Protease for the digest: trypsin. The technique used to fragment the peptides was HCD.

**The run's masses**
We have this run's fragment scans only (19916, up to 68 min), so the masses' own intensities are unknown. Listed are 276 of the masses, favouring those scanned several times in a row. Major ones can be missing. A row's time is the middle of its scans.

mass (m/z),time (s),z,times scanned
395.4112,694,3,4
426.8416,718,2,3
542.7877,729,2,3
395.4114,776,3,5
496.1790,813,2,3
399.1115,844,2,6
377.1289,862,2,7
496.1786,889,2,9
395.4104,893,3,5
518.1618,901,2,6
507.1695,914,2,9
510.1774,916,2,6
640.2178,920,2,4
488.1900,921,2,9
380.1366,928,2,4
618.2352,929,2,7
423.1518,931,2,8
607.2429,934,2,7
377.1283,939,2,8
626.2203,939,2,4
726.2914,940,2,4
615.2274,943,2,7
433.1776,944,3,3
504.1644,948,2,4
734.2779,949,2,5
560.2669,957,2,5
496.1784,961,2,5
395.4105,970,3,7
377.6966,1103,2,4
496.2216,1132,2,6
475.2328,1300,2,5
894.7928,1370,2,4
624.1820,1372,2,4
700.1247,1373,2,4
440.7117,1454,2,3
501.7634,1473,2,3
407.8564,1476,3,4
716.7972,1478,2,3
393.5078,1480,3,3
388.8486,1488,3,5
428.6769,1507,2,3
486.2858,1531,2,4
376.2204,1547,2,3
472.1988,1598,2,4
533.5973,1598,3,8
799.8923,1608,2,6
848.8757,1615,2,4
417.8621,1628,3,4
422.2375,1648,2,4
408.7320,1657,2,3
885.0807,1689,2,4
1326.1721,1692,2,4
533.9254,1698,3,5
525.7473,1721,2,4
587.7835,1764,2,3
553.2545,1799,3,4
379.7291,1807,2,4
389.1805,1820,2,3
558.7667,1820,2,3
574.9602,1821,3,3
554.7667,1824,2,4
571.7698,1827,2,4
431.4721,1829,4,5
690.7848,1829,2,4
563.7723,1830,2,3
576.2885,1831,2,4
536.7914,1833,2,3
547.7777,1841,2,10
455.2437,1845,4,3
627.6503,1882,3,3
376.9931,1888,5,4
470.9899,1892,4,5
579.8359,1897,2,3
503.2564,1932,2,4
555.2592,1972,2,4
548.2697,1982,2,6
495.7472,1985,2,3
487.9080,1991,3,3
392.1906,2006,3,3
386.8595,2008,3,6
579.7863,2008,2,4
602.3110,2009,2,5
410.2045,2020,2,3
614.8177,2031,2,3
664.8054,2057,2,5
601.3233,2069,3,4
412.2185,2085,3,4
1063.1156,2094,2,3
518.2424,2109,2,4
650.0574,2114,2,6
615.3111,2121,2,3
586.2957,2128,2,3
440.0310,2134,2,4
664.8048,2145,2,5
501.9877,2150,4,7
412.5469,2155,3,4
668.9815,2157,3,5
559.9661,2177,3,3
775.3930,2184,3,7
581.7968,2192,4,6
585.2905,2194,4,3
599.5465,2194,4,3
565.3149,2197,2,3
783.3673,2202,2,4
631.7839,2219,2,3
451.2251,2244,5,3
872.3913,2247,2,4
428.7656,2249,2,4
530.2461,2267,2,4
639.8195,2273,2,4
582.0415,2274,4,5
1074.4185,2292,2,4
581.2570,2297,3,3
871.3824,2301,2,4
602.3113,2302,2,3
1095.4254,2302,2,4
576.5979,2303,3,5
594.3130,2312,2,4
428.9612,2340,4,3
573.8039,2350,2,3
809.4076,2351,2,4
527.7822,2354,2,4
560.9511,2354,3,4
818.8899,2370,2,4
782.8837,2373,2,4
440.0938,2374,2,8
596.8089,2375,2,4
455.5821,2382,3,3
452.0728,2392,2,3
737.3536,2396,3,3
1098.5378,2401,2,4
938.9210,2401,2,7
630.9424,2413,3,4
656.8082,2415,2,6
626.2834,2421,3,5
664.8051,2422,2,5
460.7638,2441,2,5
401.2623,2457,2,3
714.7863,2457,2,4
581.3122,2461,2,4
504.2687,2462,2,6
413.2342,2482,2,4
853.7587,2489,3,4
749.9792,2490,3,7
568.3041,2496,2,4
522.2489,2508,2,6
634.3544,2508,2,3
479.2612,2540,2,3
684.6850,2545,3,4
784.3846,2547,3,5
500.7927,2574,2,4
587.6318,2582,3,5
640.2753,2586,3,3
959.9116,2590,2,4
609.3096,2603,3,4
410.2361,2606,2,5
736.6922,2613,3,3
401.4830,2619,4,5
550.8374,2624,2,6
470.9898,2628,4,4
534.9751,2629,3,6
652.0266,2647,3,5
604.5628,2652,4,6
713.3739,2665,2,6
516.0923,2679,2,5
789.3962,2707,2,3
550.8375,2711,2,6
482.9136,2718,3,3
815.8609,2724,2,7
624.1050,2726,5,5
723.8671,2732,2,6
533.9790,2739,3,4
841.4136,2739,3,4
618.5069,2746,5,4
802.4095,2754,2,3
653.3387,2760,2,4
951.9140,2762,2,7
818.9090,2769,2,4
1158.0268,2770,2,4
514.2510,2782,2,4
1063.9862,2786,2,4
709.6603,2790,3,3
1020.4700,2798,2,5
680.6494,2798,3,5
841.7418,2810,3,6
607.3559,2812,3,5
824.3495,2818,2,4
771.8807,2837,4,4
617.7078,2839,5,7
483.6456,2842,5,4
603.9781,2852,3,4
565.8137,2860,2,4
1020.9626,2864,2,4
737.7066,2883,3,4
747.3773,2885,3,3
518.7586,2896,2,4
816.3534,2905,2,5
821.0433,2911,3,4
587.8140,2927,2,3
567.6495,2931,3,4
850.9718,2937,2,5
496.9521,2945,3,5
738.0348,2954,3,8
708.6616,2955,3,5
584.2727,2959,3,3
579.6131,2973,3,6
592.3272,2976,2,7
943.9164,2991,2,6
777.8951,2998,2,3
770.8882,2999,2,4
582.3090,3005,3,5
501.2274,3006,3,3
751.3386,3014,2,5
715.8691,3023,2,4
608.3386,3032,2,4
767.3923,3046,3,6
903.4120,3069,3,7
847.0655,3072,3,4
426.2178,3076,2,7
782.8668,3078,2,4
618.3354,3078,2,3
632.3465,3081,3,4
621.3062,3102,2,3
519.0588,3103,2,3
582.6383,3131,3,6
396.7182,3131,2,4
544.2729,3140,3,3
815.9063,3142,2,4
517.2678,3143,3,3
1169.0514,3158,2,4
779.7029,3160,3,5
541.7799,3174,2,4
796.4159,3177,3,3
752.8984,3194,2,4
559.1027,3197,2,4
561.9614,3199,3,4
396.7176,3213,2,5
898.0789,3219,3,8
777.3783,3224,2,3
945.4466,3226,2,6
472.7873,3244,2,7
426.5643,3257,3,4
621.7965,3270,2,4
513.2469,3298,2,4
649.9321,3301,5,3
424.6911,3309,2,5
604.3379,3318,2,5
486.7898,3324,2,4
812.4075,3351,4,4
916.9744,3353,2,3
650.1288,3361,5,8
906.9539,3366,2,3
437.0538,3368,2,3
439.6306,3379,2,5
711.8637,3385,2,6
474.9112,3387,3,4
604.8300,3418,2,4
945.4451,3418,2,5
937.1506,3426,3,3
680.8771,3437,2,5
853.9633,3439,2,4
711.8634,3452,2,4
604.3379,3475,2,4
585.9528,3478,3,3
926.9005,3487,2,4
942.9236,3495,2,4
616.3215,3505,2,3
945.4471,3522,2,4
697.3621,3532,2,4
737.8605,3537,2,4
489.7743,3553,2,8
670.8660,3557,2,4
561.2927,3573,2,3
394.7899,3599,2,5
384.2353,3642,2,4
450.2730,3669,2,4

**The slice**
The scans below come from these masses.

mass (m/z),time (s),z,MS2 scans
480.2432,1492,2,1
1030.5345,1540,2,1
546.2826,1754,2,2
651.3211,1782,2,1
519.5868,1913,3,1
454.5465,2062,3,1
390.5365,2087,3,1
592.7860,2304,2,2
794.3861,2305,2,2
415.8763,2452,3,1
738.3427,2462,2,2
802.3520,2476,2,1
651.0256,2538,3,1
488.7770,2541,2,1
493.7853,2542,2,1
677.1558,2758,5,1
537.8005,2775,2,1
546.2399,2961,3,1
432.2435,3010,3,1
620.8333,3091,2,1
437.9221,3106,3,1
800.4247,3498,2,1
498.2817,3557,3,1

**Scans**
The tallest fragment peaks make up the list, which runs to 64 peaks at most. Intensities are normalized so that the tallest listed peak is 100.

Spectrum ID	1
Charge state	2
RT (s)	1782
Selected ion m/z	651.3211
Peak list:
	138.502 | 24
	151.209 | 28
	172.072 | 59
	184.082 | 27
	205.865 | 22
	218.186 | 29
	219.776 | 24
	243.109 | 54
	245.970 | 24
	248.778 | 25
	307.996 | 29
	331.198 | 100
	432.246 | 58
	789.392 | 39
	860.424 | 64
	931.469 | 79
Candidate sequences:
1. GNAQAADEITPSK (99%)
Assignments: 331.198: y3; 931.469: y9; 860.424: y8; 172.072: b2; 432.246: y4; 243.109: b3; 789.392: y7

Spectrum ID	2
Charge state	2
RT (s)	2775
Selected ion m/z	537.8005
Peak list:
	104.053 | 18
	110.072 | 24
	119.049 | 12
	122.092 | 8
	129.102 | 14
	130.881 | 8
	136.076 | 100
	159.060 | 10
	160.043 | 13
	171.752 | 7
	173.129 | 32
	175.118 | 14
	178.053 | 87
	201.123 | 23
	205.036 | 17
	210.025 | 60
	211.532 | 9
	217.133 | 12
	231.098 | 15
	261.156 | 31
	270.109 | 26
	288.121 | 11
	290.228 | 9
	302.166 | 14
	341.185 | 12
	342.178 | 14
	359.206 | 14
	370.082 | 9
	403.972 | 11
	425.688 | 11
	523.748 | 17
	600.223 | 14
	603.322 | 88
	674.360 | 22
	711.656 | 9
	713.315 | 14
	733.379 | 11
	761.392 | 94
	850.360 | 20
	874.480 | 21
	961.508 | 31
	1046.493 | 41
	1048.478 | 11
Candidate sequences:
1. ISISAPFPSR (99%)
Assignments: 761.392: y7; 603.322: y5; 173.129: a2; 961.508: y9; 201.123: b2; 674.360: y6; 874.480: y8; 342.178: y3-NH3; 302.166: y5^2; 175.118: y1; 359.206: y3

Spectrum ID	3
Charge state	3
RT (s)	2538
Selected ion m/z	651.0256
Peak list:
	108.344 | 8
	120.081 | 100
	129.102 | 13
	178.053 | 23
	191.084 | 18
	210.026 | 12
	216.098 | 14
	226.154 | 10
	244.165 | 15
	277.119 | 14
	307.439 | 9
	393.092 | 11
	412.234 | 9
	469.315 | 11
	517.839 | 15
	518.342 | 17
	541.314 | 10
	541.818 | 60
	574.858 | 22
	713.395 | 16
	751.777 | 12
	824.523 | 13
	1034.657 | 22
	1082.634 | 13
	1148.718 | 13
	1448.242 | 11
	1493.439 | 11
Candidate sequences:
1. [Gln->pyro-Glu]-QTFENTVNPILNKPKPK (90%)
Assignments: 120.081: immonium F; 574.858: y10^2; 1034.657: y9; 518.342: y9^2 M+1; 244.165: y2; 517.839: y9^2; 216.098: int NT; 277.119: int FE; 1148.718: y10; 129.102: y1-H2O; 824.523: y7; 469.315: y4; 226.154: y2-H2O

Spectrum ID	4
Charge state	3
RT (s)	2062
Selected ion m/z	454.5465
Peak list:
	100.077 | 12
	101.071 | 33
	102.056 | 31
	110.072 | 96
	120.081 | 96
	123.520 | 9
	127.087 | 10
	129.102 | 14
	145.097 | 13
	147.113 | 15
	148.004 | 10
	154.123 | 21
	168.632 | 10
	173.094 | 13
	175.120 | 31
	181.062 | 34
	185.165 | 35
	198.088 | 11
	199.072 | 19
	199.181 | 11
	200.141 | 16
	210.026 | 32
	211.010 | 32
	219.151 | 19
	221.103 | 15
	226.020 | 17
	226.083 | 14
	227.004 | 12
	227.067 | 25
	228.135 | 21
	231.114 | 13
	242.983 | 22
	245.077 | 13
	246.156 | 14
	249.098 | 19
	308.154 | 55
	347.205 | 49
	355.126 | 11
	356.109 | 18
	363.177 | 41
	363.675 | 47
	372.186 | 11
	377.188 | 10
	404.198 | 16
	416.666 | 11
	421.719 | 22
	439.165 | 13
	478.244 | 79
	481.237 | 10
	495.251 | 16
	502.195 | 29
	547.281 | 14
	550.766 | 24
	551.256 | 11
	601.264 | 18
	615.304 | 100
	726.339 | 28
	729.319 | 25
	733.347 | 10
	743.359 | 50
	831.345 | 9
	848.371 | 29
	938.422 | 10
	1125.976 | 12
Candidate sequences:
1. QDEFVQHMTAR (99%)
Assignments: 615.304: y5; 120.081: immonium F; 110.072: immonium H; 478.244: y4; 308.154: y5^2; 743.359: y6; 347.205: y3; 363.675: y6-NH3^2; 363.177: y6-H2O^2; 101.071: a1; 175.120: y1; 102.056: immonium E; 502.195: b4-H2O; 726.339: y6-NH3; 729.319: b6-H2O; 227.067: b2-NH3; 550.766: y9-H2O^2; 421.719: y7^2; 228.135: int VQ; 601.264: b5-H2O; 356.109: b3-NH3; 200.141: int VQ-CO; 495.251: y8^2; 246.156: y2; 226.083: b2-H2O; 173.094: int TA; 231.114: y4-NH3^2; 145.097: int TA-CO; 245.077: int DE; 551.256: y9-NH3^2; 372.186: y6^2; 355.126: b3-H2O

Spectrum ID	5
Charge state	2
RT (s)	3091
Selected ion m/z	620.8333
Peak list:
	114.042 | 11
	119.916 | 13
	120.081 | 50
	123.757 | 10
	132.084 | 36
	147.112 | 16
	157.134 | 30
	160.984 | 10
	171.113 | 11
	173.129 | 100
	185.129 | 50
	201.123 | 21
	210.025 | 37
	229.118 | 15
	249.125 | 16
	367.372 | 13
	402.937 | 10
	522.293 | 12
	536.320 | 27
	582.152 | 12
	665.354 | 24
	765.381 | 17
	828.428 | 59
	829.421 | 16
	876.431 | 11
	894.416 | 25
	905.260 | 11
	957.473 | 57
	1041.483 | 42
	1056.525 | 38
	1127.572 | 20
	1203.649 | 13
Candidate sequences:
1. LAVEYETFLR (99%)
Assignments: 828.428: y6; 957.473: y7; 185.129: b2; 120.081: immonium F; 1056.525: y8; 157.134: a2; 536.320: y4; 665.354: y5; 201.123: int VE-CO; 1127.572: y9; 249.125: int TF; 229.118: int VE; 171.113: int AV

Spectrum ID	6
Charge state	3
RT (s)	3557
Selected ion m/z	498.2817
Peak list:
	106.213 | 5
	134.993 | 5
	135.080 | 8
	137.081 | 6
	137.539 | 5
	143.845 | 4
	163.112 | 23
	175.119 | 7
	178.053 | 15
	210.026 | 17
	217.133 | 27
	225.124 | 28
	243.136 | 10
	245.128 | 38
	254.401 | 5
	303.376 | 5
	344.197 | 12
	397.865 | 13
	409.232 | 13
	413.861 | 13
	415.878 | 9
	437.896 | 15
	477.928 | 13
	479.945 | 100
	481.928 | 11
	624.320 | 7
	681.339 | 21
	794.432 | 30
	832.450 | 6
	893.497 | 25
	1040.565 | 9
Candidate sequences:
1. [Acetyl]-SLLPFVLGNTPHR (99%)
Assignments: 794.432: y7; 225.124: b2-H2O; 893.497: y8; 681.339: y6; 409.232: y3; 344.197: int PFV; 243.136: b2; 1040.565: y9; 624.320: y5; 175.119: y1

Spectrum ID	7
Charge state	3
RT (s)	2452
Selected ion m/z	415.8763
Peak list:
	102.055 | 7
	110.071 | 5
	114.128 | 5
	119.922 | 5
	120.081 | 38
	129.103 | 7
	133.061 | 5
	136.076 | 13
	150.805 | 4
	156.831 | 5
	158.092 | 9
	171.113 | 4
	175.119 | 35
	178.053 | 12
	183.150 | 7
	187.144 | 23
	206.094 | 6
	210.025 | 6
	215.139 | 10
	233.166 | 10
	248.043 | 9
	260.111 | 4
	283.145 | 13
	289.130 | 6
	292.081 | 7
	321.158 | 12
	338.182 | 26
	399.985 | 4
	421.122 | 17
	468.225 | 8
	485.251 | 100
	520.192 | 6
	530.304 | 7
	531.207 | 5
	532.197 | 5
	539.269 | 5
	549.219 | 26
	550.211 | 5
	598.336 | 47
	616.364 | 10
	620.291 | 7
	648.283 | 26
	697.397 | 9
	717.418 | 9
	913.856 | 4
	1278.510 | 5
Candidate sequences:
1. KC[Carbamidomethyl]MEVLFYR (99%)
Assignments: 485.251: y3; 598.336: y4; 120.081: immonium F; 175.119: y1; 549.219: b4; 648.283: b5; 338.182: y2; 421.122: int C[Carbamidomethyl]ME; 136.076: immonium Y; 321.158: y2-NH3; 158.092: y1-NH3; 697.397: y5; 468.225: y3-NH3; 620.291: a5; 102.055: immonium E; 520.192: int C[Carbamidomethyl]MEV; 289.130: b2; 531.207: b4-H2O; 532.197: b4-NH3

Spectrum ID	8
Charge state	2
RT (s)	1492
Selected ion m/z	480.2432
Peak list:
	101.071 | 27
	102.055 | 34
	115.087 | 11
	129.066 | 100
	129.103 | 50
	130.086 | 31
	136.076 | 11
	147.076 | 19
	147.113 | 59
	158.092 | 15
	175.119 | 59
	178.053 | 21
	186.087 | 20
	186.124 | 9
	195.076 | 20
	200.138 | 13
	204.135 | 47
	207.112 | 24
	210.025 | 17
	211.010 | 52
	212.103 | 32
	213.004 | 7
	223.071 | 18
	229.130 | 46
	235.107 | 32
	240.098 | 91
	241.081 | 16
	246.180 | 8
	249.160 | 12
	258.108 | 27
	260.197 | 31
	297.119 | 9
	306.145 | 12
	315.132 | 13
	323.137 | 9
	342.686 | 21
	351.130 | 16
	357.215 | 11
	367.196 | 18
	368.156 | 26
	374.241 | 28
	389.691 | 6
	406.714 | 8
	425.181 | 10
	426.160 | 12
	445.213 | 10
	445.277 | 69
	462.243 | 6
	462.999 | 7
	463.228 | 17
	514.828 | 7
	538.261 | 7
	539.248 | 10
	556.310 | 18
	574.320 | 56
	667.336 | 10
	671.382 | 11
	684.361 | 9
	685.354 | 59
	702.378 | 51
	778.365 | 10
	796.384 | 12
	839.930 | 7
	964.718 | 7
Candidate sequences:
1. EQQEANIK (98%)
Assignments: 240.098: b2-H2O; 445.277: y4; 147.113: y1; 685.354: y6-NH3; 574.320: y5; 702.378: y6; 129.103: y1-H2O; 102.055: a1; 130.086: y1-NH3; 260.197: y2; 374.241: y3; 258.108: b2; 101.071: immonium Q; 368.156: b3-H2O; 342.686: y6-H2O^2; 186.087: int AN; 556.310: y5-H2O; 241.081: b2-NH3; 158.092: int AN-CO; 315.132: int EAN; 357.215: y3-NH3; 297.119: int EAN-H2O; 684.361: y6-H2O; 406.714: y7-H2O^2

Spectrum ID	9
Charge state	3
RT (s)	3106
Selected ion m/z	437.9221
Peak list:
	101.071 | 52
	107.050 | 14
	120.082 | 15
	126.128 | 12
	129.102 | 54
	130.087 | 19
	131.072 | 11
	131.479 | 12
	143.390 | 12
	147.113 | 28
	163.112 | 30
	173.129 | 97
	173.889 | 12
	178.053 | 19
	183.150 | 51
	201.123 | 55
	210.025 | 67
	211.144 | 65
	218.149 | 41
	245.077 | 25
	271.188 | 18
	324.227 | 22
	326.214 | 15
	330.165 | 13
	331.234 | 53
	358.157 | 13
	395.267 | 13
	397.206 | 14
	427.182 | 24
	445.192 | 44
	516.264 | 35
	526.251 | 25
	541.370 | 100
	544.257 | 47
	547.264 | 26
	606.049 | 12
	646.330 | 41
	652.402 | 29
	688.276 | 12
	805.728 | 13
Candidate sequences:
1. SLEDVVQPIIAK (99%)
Assignments: 541.370: y5; 173.129: a2; 211.144: int PI; 201.123: b2; 129.102: y1-H2O; 331.234: y3; 101.071: immonium Q; 183.150: int PI-CO; 544.257: b5; 445.192: b4; 218.149: y2; 516.264: a5; 652.402: y6-NH3; 147.113: y1; 526.251: b5-H2O; 245.077: int ED; 427.182: b4-H2O; 324.227: int PII; 130.087: y1-NH3; 271.188: y5^2; 395.267: int PIIA; 330.165: b3

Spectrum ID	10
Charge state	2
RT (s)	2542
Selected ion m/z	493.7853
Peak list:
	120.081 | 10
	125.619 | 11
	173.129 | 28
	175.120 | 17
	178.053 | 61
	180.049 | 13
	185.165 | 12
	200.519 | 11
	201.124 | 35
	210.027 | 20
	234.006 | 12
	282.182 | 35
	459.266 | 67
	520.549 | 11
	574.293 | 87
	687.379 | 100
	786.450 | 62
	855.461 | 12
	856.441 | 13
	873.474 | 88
Candidate sequences:
1. LSVLDNGIR (99%)
Assignments: 687.379: y6; 873.474: y8; 574.293: y5; 459.266: y4; 786.450: y7; 201.124: b2; 282.182: b3-H2O; 173.129: a2; 175.120: y1; 856.441: y8-NH3; 855.461: y8-H2O

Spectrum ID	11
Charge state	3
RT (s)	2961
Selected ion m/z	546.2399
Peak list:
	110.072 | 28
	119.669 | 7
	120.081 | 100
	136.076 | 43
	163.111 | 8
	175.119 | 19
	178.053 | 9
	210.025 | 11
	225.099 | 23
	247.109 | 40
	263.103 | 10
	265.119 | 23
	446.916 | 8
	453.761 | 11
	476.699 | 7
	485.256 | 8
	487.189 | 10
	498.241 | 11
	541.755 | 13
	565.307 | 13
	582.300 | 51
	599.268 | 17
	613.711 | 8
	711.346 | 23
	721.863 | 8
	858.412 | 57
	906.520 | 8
Candidate sequences:
1. EYFDSHFEPFYR (99%)
Assignments: 120.081: immonium F; 858.412: y6; 582.300: y4; 136.076: immonium Y; 110.072: immonium H; 711.346: y5; 265.119: a2; 225.099: int SH; 175.119: y1; 599.268: y9^2; 541.755: y8^2; 498.241: y7^2; 487.189: int FDSH; 263.103: int FD

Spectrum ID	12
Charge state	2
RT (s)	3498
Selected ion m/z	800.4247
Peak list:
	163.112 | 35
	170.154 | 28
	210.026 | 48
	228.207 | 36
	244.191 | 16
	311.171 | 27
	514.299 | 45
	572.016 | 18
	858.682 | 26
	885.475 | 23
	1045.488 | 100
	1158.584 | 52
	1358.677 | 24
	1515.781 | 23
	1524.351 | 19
Candidate sequences:
1. AGISLIC[Carbamidomethyl]ELEPLER (90%)
Assignments: 1045.488: y8; 1158.584: y9; 514.299: y4; 311.171: b4-H2O; 1358.677: y11; 885.475: y7

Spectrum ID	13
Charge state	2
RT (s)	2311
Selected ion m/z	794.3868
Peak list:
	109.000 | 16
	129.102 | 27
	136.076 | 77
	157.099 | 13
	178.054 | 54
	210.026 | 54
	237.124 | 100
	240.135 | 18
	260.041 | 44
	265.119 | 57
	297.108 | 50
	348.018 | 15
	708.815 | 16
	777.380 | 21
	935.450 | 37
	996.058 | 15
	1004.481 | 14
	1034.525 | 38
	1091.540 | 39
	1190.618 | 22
Candidate sequences:
1. KYSQGNVSAVGVTYD (90%)
Assignments: 136.076: immonium Y; 297.108: y2; 1091.540: b11; 1034.525: b10; 935.450: b9; 1190.618: b12; 777.380: b7

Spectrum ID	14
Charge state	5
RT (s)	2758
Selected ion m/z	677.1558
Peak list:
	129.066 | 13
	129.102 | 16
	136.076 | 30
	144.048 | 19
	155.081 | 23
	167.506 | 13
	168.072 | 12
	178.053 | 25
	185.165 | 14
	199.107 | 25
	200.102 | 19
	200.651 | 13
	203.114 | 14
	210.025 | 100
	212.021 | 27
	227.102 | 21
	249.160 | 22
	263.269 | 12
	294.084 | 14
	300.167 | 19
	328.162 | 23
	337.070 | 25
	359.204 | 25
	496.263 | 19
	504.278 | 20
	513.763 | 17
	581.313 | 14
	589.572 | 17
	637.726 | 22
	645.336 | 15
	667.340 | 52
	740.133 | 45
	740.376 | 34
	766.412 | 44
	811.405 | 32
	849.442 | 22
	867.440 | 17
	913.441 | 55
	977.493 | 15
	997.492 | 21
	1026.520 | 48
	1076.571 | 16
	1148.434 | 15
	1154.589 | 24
Candidate sequences: unidentified

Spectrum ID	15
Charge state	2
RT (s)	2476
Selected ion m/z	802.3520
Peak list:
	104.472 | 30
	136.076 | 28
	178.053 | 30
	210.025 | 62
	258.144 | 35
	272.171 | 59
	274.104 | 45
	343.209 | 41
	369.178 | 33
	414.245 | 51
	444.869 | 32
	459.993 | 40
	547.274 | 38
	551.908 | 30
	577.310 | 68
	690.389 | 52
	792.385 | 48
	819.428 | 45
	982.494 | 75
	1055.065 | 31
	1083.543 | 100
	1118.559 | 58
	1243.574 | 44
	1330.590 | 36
Candidate sequences:
1. SGESC[Carbamidomethyl]TYELYAAPR (90%)
Assignments: 1083.543: y9; 982.494: y8; 577.310: y5; 272.171: y2; 690.389: y6; 414.245: y4; 274.104: b3; 819.428: y7; 1243.574: y10; 343.209: y3; 1330.590: y11; 136.076: immonium Y

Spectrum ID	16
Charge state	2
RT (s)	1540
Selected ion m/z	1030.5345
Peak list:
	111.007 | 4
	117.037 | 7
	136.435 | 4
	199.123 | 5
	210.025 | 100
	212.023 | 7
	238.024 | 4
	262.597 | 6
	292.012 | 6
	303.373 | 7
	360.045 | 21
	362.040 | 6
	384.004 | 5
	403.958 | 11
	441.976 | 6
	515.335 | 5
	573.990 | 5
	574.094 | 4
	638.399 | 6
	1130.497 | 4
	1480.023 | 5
Candidate sequences: unidentified

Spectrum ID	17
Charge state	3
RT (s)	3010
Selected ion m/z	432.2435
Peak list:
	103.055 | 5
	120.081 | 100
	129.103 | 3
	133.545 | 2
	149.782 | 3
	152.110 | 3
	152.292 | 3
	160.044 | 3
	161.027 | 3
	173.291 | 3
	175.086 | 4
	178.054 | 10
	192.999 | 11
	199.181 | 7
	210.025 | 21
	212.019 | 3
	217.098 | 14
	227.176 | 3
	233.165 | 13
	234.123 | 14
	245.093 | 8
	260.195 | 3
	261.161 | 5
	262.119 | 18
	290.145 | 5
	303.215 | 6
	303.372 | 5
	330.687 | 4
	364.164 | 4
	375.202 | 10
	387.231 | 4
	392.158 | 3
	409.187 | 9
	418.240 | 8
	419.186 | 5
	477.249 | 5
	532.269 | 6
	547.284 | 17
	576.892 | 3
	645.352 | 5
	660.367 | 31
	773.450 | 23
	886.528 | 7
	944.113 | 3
Candidate sequences:
1. FNFLILEDRK (99%)
Assignments: 120.081: immonium F; 660.367: y5; 773.450: y6; 262.119: b2; 547.284: y4; 234.123: a2; 233.165: int FL-CO; 375.202: int NFL; 409.187: b3; 418.240: y3; 245.093: b2-NH3; 199.181: int LI-CO; 886.528: y7; 303.215: y2; 261.161: int FL; 330.687: y5^2; 387.231: y6^2; 129.103: y1-H2O; 392.158: b3-NH3; 152.110: y2^2; 227.176: int LI

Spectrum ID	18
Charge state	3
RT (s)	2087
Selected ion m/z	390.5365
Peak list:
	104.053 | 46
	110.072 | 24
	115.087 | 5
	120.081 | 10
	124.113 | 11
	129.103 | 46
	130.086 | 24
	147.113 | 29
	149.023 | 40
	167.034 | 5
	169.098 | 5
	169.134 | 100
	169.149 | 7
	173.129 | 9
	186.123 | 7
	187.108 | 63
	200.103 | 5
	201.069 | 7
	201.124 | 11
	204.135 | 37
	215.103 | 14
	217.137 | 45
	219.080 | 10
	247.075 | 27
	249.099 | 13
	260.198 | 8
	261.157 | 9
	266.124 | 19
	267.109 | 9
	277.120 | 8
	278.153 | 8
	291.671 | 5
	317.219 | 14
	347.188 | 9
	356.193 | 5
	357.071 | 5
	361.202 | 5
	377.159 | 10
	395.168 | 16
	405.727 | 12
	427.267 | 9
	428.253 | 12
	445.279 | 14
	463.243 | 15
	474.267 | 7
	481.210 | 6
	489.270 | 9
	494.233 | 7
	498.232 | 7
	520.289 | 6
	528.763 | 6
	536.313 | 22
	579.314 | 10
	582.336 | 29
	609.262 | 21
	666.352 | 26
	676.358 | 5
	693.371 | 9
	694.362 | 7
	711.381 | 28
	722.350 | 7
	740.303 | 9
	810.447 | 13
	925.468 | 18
Candidate sequences:
1. LMDVEHQIGK (99%)
Assignments: 187.108: y2-NH3; 104.053: immonium M; 129.103: y1-H2O; 217.137: a2; 204.135: y2; 582.336: y5; 147.113: y1; 711.381: y6; 247.075: int MD; 110.072: immonium H; 130.086: y1-NH3; 266.124: int HQ; 925.468: y8; 395.168: int EHQ; 463.243: y8^2; 215.103: int DV; 317.219: y3; 445.279: y4; 810.447: y7; 249.099: int EH-H2O; 428.253: y4-NH3; 405.727: y7^2; 377.159: int EHQ-H2O; 219.080: int MD-CO; 267.109: int EH; 347.188: y6-H2O^2; 427.267: y4-H2O; 693.371: y6-H2O; 494.233: int VEHQ; 186.123: y2-H2O; 528.763: y9^2; 291.671: y5^2; 356.193: y6^2

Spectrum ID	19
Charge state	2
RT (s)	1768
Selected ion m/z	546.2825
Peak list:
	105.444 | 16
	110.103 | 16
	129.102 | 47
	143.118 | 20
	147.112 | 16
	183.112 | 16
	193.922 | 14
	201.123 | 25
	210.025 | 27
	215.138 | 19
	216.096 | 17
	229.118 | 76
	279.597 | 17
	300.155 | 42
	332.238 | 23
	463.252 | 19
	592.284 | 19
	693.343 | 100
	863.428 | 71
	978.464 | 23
Candidate sequences:
1. IDGIPMFNGK (80%)
2. anything else (20%)
Assignments: 693.343: y6; 229.118: b2; 863.428: y8; 129.102: y1-H2O; 201.123: a2; 978.464: y9; 147.112: y1

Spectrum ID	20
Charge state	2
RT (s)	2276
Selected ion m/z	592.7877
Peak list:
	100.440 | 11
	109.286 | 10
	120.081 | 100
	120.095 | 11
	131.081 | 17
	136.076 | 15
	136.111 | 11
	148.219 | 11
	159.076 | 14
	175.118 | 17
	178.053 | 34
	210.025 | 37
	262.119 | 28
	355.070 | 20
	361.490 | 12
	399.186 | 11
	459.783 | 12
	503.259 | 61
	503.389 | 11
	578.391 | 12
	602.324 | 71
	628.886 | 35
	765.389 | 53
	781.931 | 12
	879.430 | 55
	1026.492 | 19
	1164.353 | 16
Candidate sequences:
1. SAFNYVAQER (99%)
Assignments: 120.081: immonium F; 602.324: y5; 503.259: y4; 879.430: y7; 765.389: y6; 262.119: int FN; 1026.492: y8; 175.118: y1; 131.081: a2; 136.076: immonium Y; 159.076: b2

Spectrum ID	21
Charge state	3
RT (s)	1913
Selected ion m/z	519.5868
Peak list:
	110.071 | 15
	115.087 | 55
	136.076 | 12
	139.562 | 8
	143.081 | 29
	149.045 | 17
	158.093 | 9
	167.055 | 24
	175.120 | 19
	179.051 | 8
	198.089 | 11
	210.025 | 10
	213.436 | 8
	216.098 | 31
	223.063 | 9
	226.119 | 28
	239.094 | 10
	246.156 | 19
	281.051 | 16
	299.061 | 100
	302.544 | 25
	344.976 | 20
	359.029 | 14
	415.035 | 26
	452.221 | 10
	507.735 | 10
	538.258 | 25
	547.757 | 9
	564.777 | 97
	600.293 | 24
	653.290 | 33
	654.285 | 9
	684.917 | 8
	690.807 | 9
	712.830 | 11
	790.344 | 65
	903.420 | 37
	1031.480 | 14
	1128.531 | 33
Candidate sequences:
1. AATNAPQLHDYEAR (99%)
Assignments: 564.777: y9^2; 790.344: y6; 115.087: a2; 903.420: y7; 653.290: y5; 1128.531: y9; 216.098: int TN; 143.081: b2; 226.119: b3-H2O; 538.258: y4; 600.293: y10^2; 246.156: y2; 175.120: y1; 110.071: immonium H; 1031.480: y8; 136.076: immonium Y; 198.089: int TN-H2O; 507.735: y8-NH3^2; 452.221: y7^2; 158.093: y1-NH3

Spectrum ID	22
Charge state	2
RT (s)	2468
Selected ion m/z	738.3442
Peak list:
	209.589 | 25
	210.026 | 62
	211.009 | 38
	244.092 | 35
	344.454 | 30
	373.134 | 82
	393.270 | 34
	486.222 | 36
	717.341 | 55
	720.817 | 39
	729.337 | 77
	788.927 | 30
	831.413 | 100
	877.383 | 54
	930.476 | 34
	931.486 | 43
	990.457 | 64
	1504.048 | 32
Candidate sequences:
1. DQEIIC[Carbamidomethyl]PVDSSGR (90%)
Assignments: 373.134: b3; 729.337: precursor-H2O^2; 990.457: y9; 717.341: y7; 877.383: y8; 486.222: b4; 244.092: b2

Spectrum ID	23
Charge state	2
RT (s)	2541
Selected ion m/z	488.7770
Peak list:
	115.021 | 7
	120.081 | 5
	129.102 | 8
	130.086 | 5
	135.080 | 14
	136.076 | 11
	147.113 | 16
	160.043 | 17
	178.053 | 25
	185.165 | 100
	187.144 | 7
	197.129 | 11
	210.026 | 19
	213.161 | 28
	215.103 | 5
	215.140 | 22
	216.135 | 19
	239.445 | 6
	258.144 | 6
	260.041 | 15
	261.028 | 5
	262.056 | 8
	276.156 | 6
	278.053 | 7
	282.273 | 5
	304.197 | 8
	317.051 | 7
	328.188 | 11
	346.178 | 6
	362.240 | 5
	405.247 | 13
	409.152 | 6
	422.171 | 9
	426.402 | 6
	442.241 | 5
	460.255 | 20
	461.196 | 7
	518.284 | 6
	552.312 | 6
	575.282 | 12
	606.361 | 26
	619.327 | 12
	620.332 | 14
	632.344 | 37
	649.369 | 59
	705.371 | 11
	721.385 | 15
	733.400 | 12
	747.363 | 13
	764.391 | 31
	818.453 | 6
Candidate sequences:
1. IVDPFTR[Deamidated]K (90%)
Assignments: 185.165: a2; 649.369: y5; 632.344: y5-NH3; 764.391: y6; 213.161: b2; 147.113: y1; 747.363: y6-NH3; 405.247: y3; 328.188: b3; 129.102: y1-H2O; 304.197: y2; 346.178: int PFT; 552.312: y4; 120.081: immonium F; 130.086: y1-NH3; 215.103: int VD

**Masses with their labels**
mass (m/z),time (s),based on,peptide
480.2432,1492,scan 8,EQQEANIK
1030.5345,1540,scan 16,unlabelled
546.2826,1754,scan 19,IDGIPMFNGK (uncertain)
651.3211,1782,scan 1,GNAQAADEITPSK
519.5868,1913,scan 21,AATNAPQLHDYEAR
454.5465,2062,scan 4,QDEFVQHMTAR
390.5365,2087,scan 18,LMDVEHQIGK
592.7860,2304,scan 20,SAFNYVAQER
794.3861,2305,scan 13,KYSQGNVSAVGVTYD
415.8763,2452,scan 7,KC[Carbamidomethyl]MEVLFYR
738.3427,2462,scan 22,DQEIIC[Carbamidomethyl]PVDSSGR
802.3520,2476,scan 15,SGESC[Carbamidomethyl]TYELYAAPR
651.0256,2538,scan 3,[Gln->pyro-Glu]-QTFENTVNPILNKPKPK
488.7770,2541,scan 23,IVDPFTR[Deamidated]K
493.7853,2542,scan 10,LSVLDNGIR
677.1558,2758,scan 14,unlabelled
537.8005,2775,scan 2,ISISAPFPSR
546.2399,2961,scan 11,EYFDSHFEPFYR
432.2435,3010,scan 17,FNFLILEDRK
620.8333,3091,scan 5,LAVEYETFLR
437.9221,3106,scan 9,SLEDVVQPIIAK
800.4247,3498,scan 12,AGISLIC[Carbamidomethyl]ELEPLER
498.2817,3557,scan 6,[Acetyl]-SLLPFVLGNTPHR